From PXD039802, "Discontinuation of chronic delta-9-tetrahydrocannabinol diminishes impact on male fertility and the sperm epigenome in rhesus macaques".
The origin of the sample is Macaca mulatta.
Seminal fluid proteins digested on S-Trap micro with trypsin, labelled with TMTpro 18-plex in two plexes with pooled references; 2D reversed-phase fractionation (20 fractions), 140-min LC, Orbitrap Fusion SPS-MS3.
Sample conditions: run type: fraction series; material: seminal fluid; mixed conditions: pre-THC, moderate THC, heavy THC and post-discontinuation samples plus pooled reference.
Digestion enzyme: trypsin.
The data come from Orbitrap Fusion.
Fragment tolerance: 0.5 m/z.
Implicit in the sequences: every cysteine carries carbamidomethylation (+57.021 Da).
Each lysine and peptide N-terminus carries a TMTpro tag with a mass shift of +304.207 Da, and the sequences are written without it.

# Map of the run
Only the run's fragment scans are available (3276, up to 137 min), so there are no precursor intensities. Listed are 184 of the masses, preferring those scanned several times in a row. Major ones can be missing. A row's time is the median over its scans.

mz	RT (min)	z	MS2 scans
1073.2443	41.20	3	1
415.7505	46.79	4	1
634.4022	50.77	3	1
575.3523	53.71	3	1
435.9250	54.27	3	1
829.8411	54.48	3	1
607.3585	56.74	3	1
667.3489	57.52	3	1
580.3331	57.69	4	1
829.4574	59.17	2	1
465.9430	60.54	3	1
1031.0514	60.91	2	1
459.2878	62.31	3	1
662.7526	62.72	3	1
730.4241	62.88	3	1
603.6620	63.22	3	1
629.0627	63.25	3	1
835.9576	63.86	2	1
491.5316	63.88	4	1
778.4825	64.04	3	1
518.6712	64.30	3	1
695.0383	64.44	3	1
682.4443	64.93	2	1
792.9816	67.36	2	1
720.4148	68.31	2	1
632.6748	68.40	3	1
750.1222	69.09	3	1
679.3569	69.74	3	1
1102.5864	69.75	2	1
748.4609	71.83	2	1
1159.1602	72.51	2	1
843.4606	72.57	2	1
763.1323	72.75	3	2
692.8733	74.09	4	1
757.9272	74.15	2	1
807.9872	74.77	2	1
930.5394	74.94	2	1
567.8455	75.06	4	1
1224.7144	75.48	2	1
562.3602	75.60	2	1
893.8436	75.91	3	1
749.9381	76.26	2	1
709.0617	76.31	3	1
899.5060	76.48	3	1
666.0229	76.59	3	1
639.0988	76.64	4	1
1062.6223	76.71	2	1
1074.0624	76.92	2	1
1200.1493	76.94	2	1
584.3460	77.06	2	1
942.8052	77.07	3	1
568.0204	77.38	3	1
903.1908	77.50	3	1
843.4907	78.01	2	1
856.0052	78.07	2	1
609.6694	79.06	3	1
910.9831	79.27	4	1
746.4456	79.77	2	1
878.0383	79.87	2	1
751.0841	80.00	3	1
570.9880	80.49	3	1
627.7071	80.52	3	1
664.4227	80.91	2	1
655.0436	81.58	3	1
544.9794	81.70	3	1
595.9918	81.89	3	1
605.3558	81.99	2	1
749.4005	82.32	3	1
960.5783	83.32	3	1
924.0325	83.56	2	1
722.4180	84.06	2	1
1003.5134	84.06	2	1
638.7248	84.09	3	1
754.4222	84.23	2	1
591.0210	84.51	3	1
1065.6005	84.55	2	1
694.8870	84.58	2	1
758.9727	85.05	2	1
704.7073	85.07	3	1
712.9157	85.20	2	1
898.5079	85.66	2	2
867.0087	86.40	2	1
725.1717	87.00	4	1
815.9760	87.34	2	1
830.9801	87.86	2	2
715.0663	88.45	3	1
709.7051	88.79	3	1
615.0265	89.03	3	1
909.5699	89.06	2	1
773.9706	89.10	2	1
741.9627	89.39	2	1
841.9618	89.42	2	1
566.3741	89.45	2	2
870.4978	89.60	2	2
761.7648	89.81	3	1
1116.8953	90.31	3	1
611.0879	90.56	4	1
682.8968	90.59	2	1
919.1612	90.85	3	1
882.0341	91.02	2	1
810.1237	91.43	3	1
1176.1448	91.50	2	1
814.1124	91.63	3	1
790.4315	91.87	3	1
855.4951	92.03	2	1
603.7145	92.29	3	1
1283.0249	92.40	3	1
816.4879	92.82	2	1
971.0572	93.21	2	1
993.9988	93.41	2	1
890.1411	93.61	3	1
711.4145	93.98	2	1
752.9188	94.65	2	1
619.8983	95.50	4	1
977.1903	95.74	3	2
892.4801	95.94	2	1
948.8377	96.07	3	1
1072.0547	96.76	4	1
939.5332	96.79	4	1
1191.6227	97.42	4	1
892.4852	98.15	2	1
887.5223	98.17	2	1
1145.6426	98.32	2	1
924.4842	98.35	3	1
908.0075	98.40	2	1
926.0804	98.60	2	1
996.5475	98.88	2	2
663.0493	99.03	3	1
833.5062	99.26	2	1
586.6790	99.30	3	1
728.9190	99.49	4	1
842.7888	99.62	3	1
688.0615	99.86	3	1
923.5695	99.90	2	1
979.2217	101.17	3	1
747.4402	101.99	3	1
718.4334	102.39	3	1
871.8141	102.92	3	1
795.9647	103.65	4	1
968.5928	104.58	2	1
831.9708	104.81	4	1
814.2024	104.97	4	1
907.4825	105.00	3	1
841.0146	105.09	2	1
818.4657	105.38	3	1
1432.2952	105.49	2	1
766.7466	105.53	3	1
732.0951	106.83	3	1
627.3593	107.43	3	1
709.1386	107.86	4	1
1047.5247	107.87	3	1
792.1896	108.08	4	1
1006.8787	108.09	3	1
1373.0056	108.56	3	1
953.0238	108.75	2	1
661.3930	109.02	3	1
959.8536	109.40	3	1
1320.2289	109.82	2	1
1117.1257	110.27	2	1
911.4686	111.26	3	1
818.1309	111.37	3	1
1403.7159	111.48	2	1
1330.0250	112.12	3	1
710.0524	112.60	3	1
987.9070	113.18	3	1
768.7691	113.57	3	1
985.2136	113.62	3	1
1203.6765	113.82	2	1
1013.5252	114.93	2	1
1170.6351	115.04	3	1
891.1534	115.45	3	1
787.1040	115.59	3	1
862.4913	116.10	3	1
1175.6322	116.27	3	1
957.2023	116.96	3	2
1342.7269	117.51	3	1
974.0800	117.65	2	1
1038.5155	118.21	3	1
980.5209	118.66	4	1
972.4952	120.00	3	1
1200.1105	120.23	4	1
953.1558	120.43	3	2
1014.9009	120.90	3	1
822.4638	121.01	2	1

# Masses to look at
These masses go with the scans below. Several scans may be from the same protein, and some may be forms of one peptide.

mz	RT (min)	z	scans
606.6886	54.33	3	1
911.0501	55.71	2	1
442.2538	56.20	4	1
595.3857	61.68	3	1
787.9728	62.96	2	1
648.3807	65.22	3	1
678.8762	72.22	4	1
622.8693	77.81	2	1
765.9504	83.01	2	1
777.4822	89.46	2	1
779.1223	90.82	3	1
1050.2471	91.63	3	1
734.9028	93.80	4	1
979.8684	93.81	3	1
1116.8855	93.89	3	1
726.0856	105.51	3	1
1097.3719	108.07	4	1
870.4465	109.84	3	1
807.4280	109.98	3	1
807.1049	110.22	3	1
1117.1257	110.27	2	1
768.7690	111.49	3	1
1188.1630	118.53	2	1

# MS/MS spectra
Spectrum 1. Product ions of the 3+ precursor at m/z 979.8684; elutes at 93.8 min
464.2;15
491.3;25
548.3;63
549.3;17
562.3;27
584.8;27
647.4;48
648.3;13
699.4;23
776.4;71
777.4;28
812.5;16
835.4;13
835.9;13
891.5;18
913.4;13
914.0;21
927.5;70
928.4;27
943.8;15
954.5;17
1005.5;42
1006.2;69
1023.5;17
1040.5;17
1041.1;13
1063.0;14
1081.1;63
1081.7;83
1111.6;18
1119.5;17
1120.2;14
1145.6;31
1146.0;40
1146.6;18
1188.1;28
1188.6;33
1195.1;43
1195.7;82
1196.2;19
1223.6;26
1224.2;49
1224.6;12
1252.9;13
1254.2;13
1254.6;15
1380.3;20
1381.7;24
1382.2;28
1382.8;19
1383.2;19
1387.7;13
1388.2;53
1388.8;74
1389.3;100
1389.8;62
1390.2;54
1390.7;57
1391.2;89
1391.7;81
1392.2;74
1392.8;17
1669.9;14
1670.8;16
Annotation: 548.3 y(4), 647.4 y(5), 776.4 y(6), 891.5 y(7), 1669.9 y(11), 835.9 y(11)²⁺, 914.0 y(13)²⁺, 1005.5 y(15)²⁺, 1063.0 y(16)²⁺, 1119.5 y(17)²⁺, 1188.6 y(18)²⁺, 1223.6 y(19)²⁺, 491.3 b(1), 562.3 b(2), 699.4 b(3), 812.5 b(4), 927.5 b(5), 464.2 b(5)²⁺, 1040.5 b(6), 1111.6 b(7), 1081.1 b(14)²⁺, 1146.0 b(15)²⁺, 1195.1 b(16)²⁺, 1382.2 b(19)²⁺, 549.3 y(4) iso1, 648.3 y(5) iso1, 777.4 y(6) iso1, 928.4 b(5) iso1, 1670.8 y(11) iso1
Assignment: WAHLDIAGVMTNKDEVPYLR at M+1 (confidence 99%)

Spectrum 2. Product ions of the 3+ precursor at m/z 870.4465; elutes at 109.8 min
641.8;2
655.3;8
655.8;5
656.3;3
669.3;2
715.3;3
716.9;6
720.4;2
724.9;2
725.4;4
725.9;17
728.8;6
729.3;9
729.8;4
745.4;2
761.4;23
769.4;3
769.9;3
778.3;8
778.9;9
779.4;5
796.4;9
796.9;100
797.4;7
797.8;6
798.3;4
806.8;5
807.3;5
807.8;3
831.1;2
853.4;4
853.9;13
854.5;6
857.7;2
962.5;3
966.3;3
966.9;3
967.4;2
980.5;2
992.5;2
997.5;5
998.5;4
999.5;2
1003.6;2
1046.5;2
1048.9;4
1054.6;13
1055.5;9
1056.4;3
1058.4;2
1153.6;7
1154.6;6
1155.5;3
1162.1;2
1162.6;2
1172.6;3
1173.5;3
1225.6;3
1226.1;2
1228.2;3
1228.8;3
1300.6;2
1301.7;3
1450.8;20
Annotation: 997.5 y(8), 1054.6 y(9), 1153.6 y(10), 1300.6 y(11), 1172.6 b(8), 729.3 b(10)²⁺, 778.9 b(11)²⁺, 998.5 y(8) iso1, 1055.5 y(9) iso1, 1154.6 y(10) iso1
Assignment: MAGAFQFDHFVGPICLPELR (confidence 90%)

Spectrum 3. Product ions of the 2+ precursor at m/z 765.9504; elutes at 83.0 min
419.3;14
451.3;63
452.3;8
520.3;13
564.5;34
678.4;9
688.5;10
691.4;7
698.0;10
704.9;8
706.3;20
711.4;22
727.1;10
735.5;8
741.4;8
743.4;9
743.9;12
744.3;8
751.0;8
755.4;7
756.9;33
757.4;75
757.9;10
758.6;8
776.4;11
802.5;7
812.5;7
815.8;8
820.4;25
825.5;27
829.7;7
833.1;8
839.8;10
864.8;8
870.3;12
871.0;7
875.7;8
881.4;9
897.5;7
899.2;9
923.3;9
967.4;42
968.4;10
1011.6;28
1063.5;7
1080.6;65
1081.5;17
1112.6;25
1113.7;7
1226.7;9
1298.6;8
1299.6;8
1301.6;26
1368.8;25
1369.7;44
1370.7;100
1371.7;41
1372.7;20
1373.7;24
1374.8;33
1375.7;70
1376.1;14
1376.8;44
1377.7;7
Annotation: 451.3 y(1), 564.5 y(2), 711.4 y(3), 825.5 y(4), 1011.6 y(5), 1112.6 y(6), 419.3 b(1), 520.3 b(2), 706.3 b(3), 820.4 b(4), 967.4 b(5), 1080.6 b(6), 1063.5 b(6)-NH3, 678.4 a(3), 757.4 prec-H2O²⁺, 452.3 y(1) iso1, 968.4 b(5) iso1, 1081.5 b(6) iso1, 1113.7 y(6) iso1
Assignment: NTWNFLK (confidence 99%)

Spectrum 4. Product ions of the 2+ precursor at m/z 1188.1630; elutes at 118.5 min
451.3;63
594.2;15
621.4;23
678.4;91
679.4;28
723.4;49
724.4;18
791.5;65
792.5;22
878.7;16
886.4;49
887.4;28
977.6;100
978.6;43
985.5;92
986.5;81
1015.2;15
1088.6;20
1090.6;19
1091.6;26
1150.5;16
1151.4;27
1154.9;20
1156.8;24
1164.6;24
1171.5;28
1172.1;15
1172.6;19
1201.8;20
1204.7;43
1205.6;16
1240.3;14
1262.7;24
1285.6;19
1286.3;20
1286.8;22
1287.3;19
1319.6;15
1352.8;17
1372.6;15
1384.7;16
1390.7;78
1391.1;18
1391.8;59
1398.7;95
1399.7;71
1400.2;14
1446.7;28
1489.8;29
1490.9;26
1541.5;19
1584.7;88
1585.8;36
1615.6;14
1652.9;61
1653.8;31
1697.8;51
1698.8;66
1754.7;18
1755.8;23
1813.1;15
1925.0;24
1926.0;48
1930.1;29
Annotation: 451.3 y(1), 621.4 y(3), 678.4 y(4), 791.5 y(5), 977.6 y(6), 1090.6 y(7), 1204.7 y(8), 1390.7 y(10), 1489.8 y(11), 1652.9 y(12), 594.2 b(3), 723.4 b(4), 886.4 b(5), 985.5 b(6), 1171.5 b(8), 1285.6 b(9), 1398.7 b(10), 1584.7 b(11), 1697.8 b(12), 1754.7 b(13), 1925.0 b(15), 679.4 y(4) iso1, 724.4 b(4) iso1, 792.5 y(5) iso1, 887.4 b(5) iso1, 978.6 y(6) iso1, 1205.6 y(8) iso1, 1399.7 b(10) iso1, 1490.9 y(11) iso1, 1585.8 b(11) iso1, 1653.8 y(12) iso1, 1698.8 b(12) iso1, 1755.8 b(13) iso1
Assignment: AAFEYVGENIWLGGIK (confidence 99%)

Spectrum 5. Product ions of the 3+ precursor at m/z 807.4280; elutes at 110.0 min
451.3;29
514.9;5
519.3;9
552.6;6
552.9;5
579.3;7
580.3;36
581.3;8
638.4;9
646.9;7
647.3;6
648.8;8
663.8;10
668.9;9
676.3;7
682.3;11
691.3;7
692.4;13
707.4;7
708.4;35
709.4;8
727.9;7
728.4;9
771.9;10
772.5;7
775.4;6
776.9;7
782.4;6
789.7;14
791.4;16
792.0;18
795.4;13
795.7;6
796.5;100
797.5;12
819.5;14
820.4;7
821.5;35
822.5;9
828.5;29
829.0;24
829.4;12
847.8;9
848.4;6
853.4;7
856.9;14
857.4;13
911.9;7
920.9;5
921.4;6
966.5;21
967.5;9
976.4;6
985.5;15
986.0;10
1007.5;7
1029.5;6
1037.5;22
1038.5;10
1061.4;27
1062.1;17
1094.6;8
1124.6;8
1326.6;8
Annotation: 451.3 y(1), 580.3 y(2), 708.4 y(3), 821.5 y(4), 1007.5 y(5), 1094.6 y(6), 648.8 y(8)²⁺, 692.4 y(9)²⁺, 727.9 y(10)²⁺, 638.4 b(2), 796.5 b(4), 853.4 b(5), 966.5 b(6), 1037.5 b(7), 1124.6 b(8), 1326.6 b(10), 663.8 b(10)²⁺, 856.9 b(13)²⁺, 920.9 b(14)²⁺, 985.5 b(15)²⁺, 691.3 y(3)-NH3, 775.4 y(11)-H2O²⁺, 791.4 b(12)-H2O²⁺, 911.9 b(14)-H2O²⁺, 581.3 y(2) iso1, 709.4 y(3) iso1, 797.5 b(4) iso1, 822.5 y(4) iso1, 967.5 b(6) iso1, 1038.5 b(7) iso1
Assignment: WFSAGLASN(deam)SSWLQEK (confidence 95%)

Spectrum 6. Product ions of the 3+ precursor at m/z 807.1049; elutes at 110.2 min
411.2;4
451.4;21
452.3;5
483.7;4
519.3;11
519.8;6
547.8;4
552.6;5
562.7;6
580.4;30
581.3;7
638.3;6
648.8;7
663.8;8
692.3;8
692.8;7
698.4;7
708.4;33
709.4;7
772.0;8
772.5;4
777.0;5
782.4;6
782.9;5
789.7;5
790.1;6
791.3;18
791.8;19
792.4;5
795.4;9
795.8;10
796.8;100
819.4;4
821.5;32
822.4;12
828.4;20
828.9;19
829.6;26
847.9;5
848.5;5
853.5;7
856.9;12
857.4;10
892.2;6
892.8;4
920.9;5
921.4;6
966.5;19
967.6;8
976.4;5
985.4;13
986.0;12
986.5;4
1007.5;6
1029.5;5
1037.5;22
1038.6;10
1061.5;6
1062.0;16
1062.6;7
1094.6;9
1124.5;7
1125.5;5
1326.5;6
Relative to scan 5, this peptide measures about 0.97 Da lighter. Shared peaks include that scan's b(13)²⁺, b(15)²⁺, y(1), y(2), y(3), y(4), y(5) and y(6).
Annotation: 451.4 y(1), 580.4 y(2), 708.4 y(3), 821.5 y(4), 411.2 y(4)²⁺, 1007.5 y(5), 1094.6 y(6), 547.8 y(6)²⁺, 638.3 b(2), 853.5 b(5), 966.5 b(6), 1037.5 b(7), 519.3 b(7)²⁺, 1124.5 b(8), 856.9 b(13)²⁺, 985.4 b(15)²⁺, 791.3 b(12)-H2O²⁺ or b(12)-NH3²⁺, 452.3 y(1) iso1, 581.3 y(2) iso1, 709.4 y(3) iso1, 822.4 y(4) iso1, 967.6 b(6) iso1, 1038.6 b(7) iso1, 1125.5 b(8) iso1
Assignment: WFSAGLASNSSWLQEK (confidence 90%)

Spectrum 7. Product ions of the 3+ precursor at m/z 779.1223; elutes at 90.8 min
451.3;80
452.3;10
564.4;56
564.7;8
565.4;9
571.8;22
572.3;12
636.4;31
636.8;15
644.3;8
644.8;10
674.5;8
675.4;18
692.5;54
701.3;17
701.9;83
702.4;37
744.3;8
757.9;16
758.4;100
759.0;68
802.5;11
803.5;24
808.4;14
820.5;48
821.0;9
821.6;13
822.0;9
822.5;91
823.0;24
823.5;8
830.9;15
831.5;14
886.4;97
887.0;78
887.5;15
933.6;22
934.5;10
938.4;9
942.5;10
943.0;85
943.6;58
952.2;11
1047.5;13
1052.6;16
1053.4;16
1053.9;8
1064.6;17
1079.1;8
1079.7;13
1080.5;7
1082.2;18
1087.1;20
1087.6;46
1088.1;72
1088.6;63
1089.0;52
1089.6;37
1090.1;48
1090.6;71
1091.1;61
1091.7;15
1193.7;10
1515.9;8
Annotation: 451.3 y(1), 564.4 y(2), 692.5 y(3), 820.5 y(4), 933.6 y(5), 1064.6 y(6), 1193.7 y(7), 571.8 b(4)²⁺, 636.4 b(5)²⁺, 701.9 b(6)²⁺, 1515.9 b(7), 758.4 b(7)²⁺, 822.5 b(8)²⁺, 886.4 b(9)²⁺, 943.0 b(10)²⁺, 674.5 y(3)-H2O, 675.4 y(3)-NH3, 802.5 y(4)-H2O, 803.5 y(4)-NH3, 452.3 y(1) iso1, 934.5 y(5) iso1
Assignment: EKFEEMIQQIK (confidence 99%)

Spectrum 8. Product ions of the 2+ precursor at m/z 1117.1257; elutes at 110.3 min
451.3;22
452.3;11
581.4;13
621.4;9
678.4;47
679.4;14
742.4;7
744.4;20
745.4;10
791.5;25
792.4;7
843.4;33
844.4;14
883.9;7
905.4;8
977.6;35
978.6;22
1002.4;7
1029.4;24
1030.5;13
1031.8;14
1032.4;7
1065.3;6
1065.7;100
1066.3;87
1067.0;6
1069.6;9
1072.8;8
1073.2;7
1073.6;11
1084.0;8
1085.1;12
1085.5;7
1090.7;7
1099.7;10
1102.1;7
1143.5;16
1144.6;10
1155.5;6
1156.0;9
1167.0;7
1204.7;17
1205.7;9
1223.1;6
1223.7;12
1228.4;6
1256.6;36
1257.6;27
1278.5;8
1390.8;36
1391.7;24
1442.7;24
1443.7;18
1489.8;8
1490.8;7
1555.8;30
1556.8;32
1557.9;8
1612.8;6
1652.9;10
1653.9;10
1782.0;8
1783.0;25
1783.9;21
Compared with scan 4, this peptide measures about 142.07 Da lighter. The peaks in common include that scan's y(4), y(5), y(6), y(7), y(8), y(10), y(11) and y(12). Moved by the same mass: that scan's b(4) to 581.4 (b(2) here), b(5) to 744.4 (b(3) here), b(6) to 843.4 (b(4) here), b(8) to 1029.4 (b(6) here), b(9) to 1143.5 (b(7) here).
Annotation: 451.3 y(1), 621.4 y(3), 678.4 y(4), 791.5 y(5), 977.6 y(6), 1090.7 y(7), 1204.7 y(8), 1390.8 y(10), 1489.8 y(11), 1652.9 y(12), 1782.0 y(13), 581.4 b(2), 744.4 b(3), 843.4 b(4), 1029.4 b(6), 1143.5 b(7), 1256.6 b(8), 1442.7 b(9), 1555.8 b(10), 1612.8 b(11), 1783.0 b(13), 1073.6 y(7)-NH3, 679.4 y(4) iso1, 792.4 y(5) iso1, 844.4 b(4) iso1, 978.6 y(6) iso1, 1030.5 b(6) iso1, 1144.6 b(7) iso1, 1205.7 y(8) iso1, 1257.6 b(8) iso1, 1391.7 y(10) iso1, 1443.7 b(9) iso1, 1490.8 y(11) iso1, 1556.8 b(10) iso1, 1653.9 y(12) iso1, 1783.9 b(13) iso1
Assignment: FEYVGENIWLGGIK (confidence 99%)

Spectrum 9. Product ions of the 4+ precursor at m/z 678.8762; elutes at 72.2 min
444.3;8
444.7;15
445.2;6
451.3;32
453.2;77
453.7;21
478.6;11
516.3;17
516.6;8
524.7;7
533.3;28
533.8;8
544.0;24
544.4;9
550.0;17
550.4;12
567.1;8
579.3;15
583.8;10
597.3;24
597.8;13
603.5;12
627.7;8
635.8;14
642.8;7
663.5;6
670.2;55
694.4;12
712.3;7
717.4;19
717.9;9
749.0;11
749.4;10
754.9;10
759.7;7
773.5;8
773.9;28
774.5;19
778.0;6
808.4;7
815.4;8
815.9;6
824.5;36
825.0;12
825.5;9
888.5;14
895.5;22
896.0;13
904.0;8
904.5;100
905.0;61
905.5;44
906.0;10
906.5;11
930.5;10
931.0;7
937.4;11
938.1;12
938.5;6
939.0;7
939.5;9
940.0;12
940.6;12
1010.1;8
Annotation: 451.3 y(1), 579.3 y(2), 694.4 y(3), 808.4 y(4), 453.2 y(5)²⁺, 583.8 y(7)²⁺, 717.4 b(6)²⁺, 773.9 b(7)²⁺, 824.5 b(8)²⁺, 904.5 b(9)²⁺, 1010.1 b(11)²⁺, 888.5 y(5)-NH3
Assignment: KYEIQYLTCPNDQK (confidence 99%)

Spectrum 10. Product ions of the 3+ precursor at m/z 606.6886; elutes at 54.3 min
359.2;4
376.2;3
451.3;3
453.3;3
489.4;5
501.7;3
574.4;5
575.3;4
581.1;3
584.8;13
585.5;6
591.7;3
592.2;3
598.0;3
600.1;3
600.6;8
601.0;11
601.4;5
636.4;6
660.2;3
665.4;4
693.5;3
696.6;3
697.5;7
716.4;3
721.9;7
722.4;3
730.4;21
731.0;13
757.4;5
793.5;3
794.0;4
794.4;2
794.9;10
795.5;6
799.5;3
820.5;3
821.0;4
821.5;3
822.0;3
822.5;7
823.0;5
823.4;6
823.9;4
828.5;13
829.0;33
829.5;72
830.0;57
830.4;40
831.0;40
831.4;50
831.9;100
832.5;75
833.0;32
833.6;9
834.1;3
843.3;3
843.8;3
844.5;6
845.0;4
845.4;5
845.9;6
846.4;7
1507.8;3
Annotation: 359.2 y(3), 453.3 y(5)²⁺, 665.4 y(8)²⁺, 376.2 b(1), 489.4 b(2), 636.4 b(3), 799.5 b(4), 730.4 b(7)²⁺, 822.5 b(9)²⁺, 601.0 prec-H2O³⁺
Assignment: AIFYNNKPSR (confidence 90%)

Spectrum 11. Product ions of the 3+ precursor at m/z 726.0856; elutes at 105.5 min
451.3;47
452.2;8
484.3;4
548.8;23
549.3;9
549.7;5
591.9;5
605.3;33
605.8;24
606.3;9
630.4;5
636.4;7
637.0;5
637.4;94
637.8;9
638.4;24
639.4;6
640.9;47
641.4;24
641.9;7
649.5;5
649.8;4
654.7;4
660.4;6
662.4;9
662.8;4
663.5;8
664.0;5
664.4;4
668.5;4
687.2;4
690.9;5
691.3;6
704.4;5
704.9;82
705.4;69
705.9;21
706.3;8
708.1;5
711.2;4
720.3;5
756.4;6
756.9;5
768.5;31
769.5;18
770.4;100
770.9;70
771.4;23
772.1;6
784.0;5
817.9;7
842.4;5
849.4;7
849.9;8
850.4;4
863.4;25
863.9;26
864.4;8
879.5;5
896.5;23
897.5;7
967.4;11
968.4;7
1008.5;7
Annotation: 451.3 y(1), 637.4 y(2), 768.5 y(3), 896.5 y(4), 967.4 y(5), 630.4 b(3), 548.8 b(7)²⁺, 640.9 b(9)²⁺, 704.9 b(10)²⁺, 770.4 b(11)²⁺, 863.9 b(12)²⁺, 879.5 y(4)-NH3, 605.3 y(7)²⁺ or b(8)²⁺, 452.2 y(1) iso1, 769.5 y(3) iso1, 897.5 y(4) iso1, 968.4 y(5) iso1
Assignment: LIVHAEELAQMWK (confidence 99%)

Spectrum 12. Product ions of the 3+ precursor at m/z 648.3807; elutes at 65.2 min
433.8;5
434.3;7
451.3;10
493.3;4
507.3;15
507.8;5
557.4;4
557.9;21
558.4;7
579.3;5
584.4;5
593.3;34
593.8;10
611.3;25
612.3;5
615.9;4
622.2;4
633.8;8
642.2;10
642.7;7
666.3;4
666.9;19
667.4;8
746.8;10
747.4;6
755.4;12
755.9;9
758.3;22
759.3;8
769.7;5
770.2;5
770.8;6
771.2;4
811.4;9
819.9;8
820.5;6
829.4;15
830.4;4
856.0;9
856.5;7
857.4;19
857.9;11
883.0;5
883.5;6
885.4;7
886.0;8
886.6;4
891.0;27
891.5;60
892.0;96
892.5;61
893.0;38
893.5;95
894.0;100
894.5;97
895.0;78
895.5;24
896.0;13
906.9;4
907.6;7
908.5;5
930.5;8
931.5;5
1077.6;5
Annotation: 451.3 y(1), 611.3 y(2), 758.3 y(3), 829.4 y(4), 930.5 y(5), 1077.6 y(6), 755.4 y(7)²⁺, 507.3 b(3)²⁺, 557.9 b(4)²⁺, 593.8 b(5)²⁺, 666.9 b(6)²⁺, 612.3 y(2) iso1, 759.3 y(3) iso1, 830.4 y(4) iso1, 931.5 y(5) iso1
Assignment: EKFTAFCK (confidence 99%)

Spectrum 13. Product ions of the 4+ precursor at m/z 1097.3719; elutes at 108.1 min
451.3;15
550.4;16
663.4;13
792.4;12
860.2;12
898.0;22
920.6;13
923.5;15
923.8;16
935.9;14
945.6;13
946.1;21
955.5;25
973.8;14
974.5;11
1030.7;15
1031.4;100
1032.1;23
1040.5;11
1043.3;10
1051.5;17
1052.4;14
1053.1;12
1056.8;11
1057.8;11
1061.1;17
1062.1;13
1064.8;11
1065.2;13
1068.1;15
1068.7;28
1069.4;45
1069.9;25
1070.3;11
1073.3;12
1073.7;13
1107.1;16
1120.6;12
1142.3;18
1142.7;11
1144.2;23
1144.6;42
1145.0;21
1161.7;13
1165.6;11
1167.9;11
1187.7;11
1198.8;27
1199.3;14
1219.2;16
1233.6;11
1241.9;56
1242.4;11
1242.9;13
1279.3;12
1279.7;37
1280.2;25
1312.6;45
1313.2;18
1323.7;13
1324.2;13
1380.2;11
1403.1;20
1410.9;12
Annotation: 451.3 y(1), 550.4 y(2), 663.4 y(3), 792.4 y(4), 955.5 y(5), 1068.7 y(6), 1410.9 y(10), 1068.1 y(18)²⁺, 1403.1 b(18)²⁺, 1069.4 b(24)³⁺, 1144.6 b(26)³⁺, 1241.9 b(28)³⁺, 1279.7 b(29)³⁺, 1312.6 b(30)³⁺ or y(20)²⁺
Assignment: AIMGSGKEDYTGKDVLILGGGDGGILYEIVK at M+1 (confidence 99%)

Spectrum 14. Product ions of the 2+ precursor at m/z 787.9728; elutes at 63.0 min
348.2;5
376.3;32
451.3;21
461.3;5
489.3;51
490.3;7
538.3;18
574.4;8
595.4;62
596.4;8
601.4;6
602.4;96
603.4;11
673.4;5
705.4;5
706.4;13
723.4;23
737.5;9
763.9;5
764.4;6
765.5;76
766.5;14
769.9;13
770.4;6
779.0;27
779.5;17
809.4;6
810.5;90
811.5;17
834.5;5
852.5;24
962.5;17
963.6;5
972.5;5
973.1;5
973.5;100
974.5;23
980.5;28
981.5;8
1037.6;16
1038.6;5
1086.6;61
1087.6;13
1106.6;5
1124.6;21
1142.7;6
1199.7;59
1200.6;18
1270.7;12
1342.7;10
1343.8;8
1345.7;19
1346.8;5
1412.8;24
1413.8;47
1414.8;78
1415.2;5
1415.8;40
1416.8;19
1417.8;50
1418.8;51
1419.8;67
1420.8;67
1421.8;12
Annotation: 451.3 y(1), 538.3 y(2), 595.4 y(3), 723.4 y(4), 810.5 y(5), 973.5 y(6), 1086.6 y(7), 1199.7 y(8), 376.3 b(1), 489.3 b(2), 602.4 b(3), 765.5 b(4), 852.5 b(5), 980.5 b(6), 1037.6 b(7), 1124.6 b(8), 705.4 y(4)-H2O, 706.4 y(4)-NH3, 834.5 b(5)-H2O, 962.5 b(6)-H2O, 1106.6 b(8)-H2O, 348.2 a(1), 461.3 a(2), 574.4 a(3), 737.5 a(4), 779.0 prec-H2O²⁺, 490.3 b(2) iso1, 596.4 y(3) iso1, 603.4 b(3) iso1, 766.5 b(4) iso1, 811.5 y(5) iso1, 974.5 y(6) iso1, 981.5 b(6) iso1, 1038.6 b(7) iso1, 1087.6 y(7) iso1, 1200.6 y(8) iso1
Assignment: ALLYSQGSK (confidence 99%)

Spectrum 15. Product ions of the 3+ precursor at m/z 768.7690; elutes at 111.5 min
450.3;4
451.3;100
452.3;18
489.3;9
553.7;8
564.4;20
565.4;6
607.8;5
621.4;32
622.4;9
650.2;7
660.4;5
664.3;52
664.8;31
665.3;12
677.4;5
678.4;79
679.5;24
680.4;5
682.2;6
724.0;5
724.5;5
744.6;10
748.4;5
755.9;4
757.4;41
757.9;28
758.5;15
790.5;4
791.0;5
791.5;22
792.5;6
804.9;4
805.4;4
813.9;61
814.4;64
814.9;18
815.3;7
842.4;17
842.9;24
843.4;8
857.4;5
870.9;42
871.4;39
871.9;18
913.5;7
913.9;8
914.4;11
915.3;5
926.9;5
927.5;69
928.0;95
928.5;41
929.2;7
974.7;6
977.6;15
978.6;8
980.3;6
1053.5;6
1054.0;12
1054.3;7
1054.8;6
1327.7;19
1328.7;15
Compared with scan 4, the neutral mass is about 71.03 Da lighter. Shared peaks include scan 4's y(1), y(3), y(4), y(5) and y(6). Shifted by that mass: that scan's b(6) to 914.4 (b(5) here), b(10) to 1327.7 (b(9) here).
Annotation: 451.3 y(1), 564.4 y(2), 621.4 y(3), 678.4 y(4), 791.5 y(5), 977.6 y(6), 489.3 y(6)²⁺, 914.4 b(5), 607.8 b(8)²⁺, 1327.7 b(9), 664.3 b(9)²⁺, 757.4 b(10)²⁺, 814.4 b(11)²⁺, 842.9 b(12)²⁺, 870.9 b(13)²⁺, 928.0 b(14)²⁺, 660.4 y(4)-H2O, 748.4 b(10)-H2O²⁺, 804.9 b(11)-H2O²⁺, 452.3 y(1) iso1, 565.4 y(2) iso1, 622.4 y(3) iso1, 679.5 y(4) iso1, 792.5 y(5) iso1, 915.3 b(5) iso1, 978.6 y(6) iso1, 1328.7 b(9) iso1
Assignment: AFEYVGENIWLGGIK (confidence 99%)

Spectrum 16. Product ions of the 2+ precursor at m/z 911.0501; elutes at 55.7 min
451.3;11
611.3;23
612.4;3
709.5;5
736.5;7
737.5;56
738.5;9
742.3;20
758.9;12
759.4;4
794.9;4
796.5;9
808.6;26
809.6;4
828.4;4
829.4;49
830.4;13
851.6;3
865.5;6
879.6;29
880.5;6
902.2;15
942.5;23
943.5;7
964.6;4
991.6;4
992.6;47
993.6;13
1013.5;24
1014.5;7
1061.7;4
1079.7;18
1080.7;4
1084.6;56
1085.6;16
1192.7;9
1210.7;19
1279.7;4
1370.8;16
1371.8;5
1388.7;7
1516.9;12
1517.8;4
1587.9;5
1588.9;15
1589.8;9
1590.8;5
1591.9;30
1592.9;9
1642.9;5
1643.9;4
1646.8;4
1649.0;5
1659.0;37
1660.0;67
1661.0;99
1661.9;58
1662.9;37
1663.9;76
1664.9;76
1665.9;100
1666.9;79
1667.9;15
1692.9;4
Annotation: 451.3 y(1), 611.3 y(2), 742.3 y(3), 829.4 y(4), 942.5 y(5), 1013.5 y(6), 1084.6 y(7), 737.5 b(1), 808.6 b(2), 879.6 b(3), 992.6 b(4), 1079.7 b(5), 1210.7 b(6), 1370.8 b(7), 1061.7 b(5)-H2O, 1192.7 b(6)-H2O, 709.5 a(1), 851.6 a(3), 964.6 a(4), 902.2 prec-H2O²⁺, 612.4 y(2) iso1, 738.5 b(1) iso1, 809.6 b(2) iso1, 830.4 y(4) iso1, 880.5 b(3) iso1, 943.5 y(5) iso1, 993.6 b(4) iso1, 1014.5 y(6) iso1, 1080.7 b(5) iso1, 1085.6 y(7) iso1, 1371.8 b(7) iso1
Assignment: KAALSMCK (confidence 99%)

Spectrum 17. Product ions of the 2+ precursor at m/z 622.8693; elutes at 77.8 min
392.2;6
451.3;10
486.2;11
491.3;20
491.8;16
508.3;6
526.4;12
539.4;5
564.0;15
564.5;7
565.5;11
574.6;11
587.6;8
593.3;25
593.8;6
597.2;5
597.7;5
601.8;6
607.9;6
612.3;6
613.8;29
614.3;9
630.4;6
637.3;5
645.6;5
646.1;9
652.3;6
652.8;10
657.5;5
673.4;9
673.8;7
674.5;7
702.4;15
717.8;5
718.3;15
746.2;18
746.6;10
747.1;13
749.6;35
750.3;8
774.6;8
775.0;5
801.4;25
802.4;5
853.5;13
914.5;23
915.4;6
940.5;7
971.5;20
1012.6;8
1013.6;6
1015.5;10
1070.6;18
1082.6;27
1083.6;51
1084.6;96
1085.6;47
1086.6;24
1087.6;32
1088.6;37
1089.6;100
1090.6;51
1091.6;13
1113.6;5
Annotation: 853.5 y(7), 392.2 b(1), 539.4 b(2), 702.4 b(3), 801.4 b(4), 914.5 b(5), 971.5 b(6), 1070.6 b(7), 613.8 prec-H2O²⁺, 802.4 b(4) iso1, 915.4 b(5) iso1
Assignment: SFYVLGVR (confidence 90%)

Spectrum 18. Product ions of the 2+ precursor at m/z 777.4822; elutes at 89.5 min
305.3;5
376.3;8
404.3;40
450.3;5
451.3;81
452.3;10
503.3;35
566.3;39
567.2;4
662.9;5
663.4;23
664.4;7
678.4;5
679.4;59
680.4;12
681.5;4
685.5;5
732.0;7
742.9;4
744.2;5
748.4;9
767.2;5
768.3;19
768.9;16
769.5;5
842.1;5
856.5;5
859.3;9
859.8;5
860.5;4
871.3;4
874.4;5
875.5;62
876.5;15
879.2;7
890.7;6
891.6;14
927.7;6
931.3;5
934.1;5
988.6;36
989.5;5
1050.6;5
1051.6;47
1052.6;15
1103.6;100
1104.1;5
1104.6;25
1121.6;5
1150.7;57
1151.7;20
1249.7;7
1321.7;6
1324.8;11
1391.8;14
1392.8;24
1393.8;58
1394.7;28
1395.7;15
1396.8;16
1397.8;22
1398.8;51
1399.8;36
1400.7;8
Annotation: 451.3 y(1), 566.3 y(2), 679.4 y(3), 891.6 y(5), 1051.6 y(6), 1150.7 y(7), 404.3 b(1), 503.3 b(2), 663.4 b(3), 875.5 b(5), 988.6 b(6), 1103.6 b(7), 874.4 y(5)-NH3, 376.3 a(1), 748.4 a(4), 768.3 prec-H2O²⁺, 452.3 y(1) iso1, 567.2 y(2) iso1, 664.4 b(3) iso1, 680.4 y(3) iso1, 876.5 b(5) iso1, 989.5 b(6) iso1, 1052.6 y(6) iso1, 1151.7 y(7) iso1
Assignment: VVCLVLDK (confidence 99%)

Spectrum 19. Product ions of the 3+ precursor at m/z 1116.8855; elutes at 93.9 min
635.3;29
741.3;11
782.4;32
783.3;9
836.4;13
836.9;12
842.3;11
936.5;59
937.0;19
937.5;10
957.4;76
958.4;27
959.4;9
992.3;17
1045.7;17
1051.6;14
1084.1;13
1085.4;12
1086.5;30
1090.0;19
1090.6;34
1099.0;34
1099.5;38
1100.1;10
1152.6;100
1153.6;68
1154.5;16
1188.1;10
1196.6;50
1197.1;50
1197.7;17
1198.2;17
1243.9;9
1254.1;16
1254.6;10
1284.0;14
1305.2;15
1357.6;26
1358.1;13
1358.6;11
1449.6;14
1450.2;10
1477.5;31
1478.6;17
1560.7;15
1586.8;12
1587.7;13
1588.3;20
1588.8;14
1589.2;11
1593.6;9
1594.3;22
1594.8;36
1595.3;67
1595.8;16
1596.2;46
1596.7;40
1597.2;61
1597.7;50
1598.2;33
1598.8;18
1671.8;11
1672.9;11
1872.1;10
Annotation: no assignments
Assignment: unknown

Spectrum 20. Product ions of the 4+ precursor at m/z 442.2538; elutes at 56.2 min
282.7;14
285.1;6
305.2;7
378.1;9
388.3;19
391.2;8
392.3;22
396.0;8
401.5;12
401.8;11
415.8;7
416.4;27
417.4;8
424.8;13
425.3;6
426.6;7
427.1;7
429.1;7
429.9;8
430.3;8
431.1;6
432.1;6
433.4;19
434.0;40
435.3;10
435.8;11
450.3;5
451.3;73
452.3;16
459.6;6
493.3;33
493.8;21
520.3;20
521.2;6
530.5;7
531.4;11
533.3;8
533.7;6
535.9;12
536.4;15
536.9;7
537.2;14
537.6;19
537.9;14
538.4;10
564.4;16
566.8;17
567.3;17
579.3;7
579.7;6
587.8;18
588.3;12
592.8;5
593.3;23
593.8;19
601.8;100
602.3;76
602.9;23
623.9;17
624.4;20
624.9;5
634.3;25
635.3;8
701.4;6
Annotation: 451.3 y(1), 564.4 y(2), 701.4 y(3), 424.8 y(4)²⁺, 493.3 y(5)²⁺, 567.3 y(6)²⁺, 623.9 y(7)²⁺, 392.3 b(1), 520.3 b(2), 634.3 b(3), 391.2 b(4)²⁺, 533.3 b(6)²⁺, 601.8 b(7)²⁺, 452.3 y(1) iso1, 521.2 b(2) iso1, 635.3 b(3) iso1
Assignment: SQNFHFHLK (confidence 99%)

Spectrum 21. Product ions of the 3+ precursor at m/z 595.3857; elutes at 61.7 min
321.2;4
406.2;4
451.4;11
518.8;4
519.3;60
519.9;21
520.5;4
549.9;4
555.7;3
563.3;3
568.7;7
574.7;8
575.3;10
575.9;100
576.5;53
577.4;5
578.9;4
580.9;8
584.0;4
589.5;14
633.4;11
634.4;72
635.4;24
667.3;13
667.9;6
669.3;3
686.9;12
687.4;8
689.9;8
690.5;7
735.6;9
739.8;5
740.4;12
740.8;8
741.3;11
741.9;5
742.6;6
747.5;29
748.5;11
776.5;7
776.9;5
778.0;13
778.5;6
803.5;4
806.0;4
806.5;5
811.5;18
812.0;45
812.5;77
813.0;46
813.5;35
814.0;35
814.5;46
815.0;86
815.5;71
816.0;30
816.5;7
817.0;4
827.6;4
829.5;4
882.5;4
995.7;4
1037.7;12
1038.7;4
Annotation: 1037.7 y(4), 575.9 y(5)²⁺, 633.4 y(6)²⁺, 689.9 y(7)²⁺, 406.2 b(1), 634.4 b(3), 747.5 b(4), 667.3 b(7)²⁺, 451.4 y(1) or b(6)²⁺, 519.3 b(2) or y(4)²⁺, 589.5 prec-H2O³⁺, 635.4 b(3) iso1, 748.5 b(4) iso1, 1038.7 y(4) iso1
Assignment: TLDIPGKK (confidence 98%)

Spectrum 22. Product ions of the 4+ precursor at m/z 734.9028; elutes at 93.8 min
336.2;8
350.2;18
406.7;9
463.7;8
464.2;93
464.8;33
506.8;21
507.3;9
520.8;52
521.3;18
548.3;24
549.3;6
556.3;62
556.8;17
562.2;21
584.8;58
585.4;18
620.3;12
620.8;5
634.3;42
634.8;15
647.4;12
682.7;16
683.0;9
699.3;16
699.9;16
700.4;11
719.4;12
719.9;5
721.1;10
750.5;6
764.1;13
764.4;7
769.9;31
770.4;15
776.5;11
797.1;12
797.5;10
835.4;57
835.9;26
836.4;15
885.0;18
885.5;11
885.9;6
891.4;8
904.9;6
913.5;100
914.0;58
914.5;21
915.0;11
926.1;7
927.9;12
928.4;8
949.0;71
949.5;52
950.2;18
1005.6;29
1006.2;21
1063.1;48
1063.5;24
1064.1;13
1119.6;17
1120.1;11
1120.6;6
Annotation: 548.3 y(4), 647.4 y(5), 776.5 y(6), 891.4 y(7), 719.4 y(9)²⁺, 769.9 y(10)²⁺, 835.4 y(11)²⁺, 885.0 y(12)²⁺, 913.5 y(13)²⁺, 949.0 y(14)²⁺, 1005.6 y(15)²⁺, 1063.1 y(16)²⁺, 1119.6 y(17)²⁺, 562.2 b(2), 699.3 b(3), 350.2 b(3)²⁺, 406.7 b(4)²⁺, 464.2 b(5)²⁺, 520.8 b(6)²⁺, 556.3 b(7)²⁺, 584.8 b(8)²⁺, 634.3 b(9)²⁺, 699.9 b(10)²⁺, 750.5 b(11)²⁺, 683.0 b(13)³⁺, 549.3 y(4) iso1
Assignment: WAHLDIAGVMTNKDEVPYLR (confidence 99%)

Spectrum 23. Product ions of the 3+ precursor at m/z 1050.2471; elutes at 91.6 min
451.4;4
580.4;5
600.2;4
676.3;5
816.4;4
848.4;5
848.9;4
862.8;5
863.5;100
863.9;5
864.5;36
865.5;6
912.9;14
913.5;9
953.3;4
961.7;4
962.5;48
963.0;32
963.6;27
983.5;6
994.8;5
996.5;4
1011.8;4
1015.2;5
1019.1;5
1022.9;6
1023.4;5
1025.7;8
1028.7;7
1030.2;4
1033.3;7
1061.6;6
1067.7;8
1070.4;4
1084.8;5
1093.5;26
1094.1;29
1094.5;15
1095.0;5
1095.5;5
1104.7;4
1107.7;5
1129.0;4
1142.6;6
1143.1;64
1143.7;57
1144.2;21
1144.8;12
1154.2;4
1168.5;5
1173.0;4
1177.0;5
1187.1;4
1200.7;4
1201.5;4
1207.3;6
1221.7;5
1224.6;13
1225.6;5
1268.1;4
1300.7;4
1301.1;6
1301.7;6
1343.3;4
Annotation: 451.4 y(1), 580.4 y(2), 863.5 y(4), 962.5 y(5), 1061.6 y(6), 1224.6 y(7), 912.9 b(11)²⁺, 963.0 b(12)²⁺, 1094.1 b(14)²⁺, 1143.1 b(15)²⁺, 1104.7 b(5)-H2O, 1225.6 y(7) iso1
Assignment: KLGQSLDCNAEVYVVPWEK at M+1 (confidence 55%); else KLGQSLDCN(deam)AEVYVVPWEK (confidence 25%); else KLGQ(deam)SLDCNAEVYVVPWEK (confidence 15%)

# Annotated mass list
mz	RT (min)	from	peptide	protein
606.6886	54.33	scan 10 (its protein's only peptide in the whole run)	AIFYNNKPSR	FETUB (rests on one peptide)
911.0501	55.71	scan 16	KAALSMCK	PTGDS
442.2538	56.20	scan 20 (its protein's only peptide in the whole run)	SQNFHFHLK	SLC15A2 (rests on one peptide)
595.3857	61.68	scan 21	TLDIPGKK	VWFA domain-containing protein (F6Q2F7)
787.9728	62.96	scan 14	ALLYSQGSK	PTGDS
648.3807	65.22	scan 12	EKFTAFCK	PTGDS
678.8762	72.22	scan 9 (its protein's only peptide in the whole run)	KYEIQYLTCPNDQK	DEFB116 (rests on one peptide)
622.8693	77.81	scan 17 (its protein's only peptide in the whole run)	SFYVLGVR	DPEP3 (rests on one peptide)
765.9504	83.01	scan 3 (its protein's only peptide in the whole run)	NTWNFLK	EDDM13 (rests on one peptide)
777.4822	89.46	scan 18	VVCLVLDK	VWFA domain-containing protein (F6Q2F7)
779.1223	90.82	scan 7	EKFEEMIQQIK	CCT5
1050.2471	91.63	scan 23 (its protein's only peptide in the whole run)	KLGQSLDCNAEVYVVPWEK at M+1 (uncertain)	KNG1 (rests on one peptide)
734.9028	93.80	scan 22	WAHLDIAGVMTNKDEVPYLR	LAP3
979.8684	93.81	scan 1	WAHLDIAGVMTNKDEVPYLR at M+1	LAP3
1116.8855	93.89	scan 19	not assigned	-
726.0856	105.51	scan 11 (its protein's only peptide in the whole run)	LIVHAEELAQMWK	ROPN1B (rests on one peptide)
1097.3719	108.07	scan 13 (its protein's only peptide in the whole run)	AIMGSGKEDYTGKDVLILGGGDGGILYEIVK at M+1	SMS (rests on one peptide)
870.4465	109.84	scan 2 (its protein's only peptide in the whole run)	MAGAFQFDHFVGPICLPELR	OVCH2 (rests on one peptide)
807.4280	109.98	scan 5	WFSAGLASN(deam)SSWLQEK	PTGDS
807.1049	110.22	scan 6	WFSAGLASNSSWLQEK	PTGDS
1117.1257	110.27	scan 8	FEYVGENIWLGGIK	GLIPR1L1
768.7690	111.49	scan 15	AFEYVGENIWLGGIK	GLIPR1L1
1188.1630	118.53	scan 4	AAFEYVGENIWLGGIK	GLIPR1L1

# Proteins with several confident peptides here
- Scans 4, 8 and 15: 3 peptides of GLIPR1 like 1 (GLIPR1L1, F7BL97). These scans cover residues 89-104 of its 240 residues.
- Scans 5, 6, 12, 14 and 16: 4 peptides of Prostaglandin-H2 D-isomerase (PTGDS, F7EEW0). These scans cover residues 43-66, 129-137 and 161-168 of its 190 residues.
- Scans 18 and 21: 2 peptides of VWFA domain-containing protein (LOC715292, F6Q2F7). These scans cover residues 350-357 and 536-543 of its 944 residues.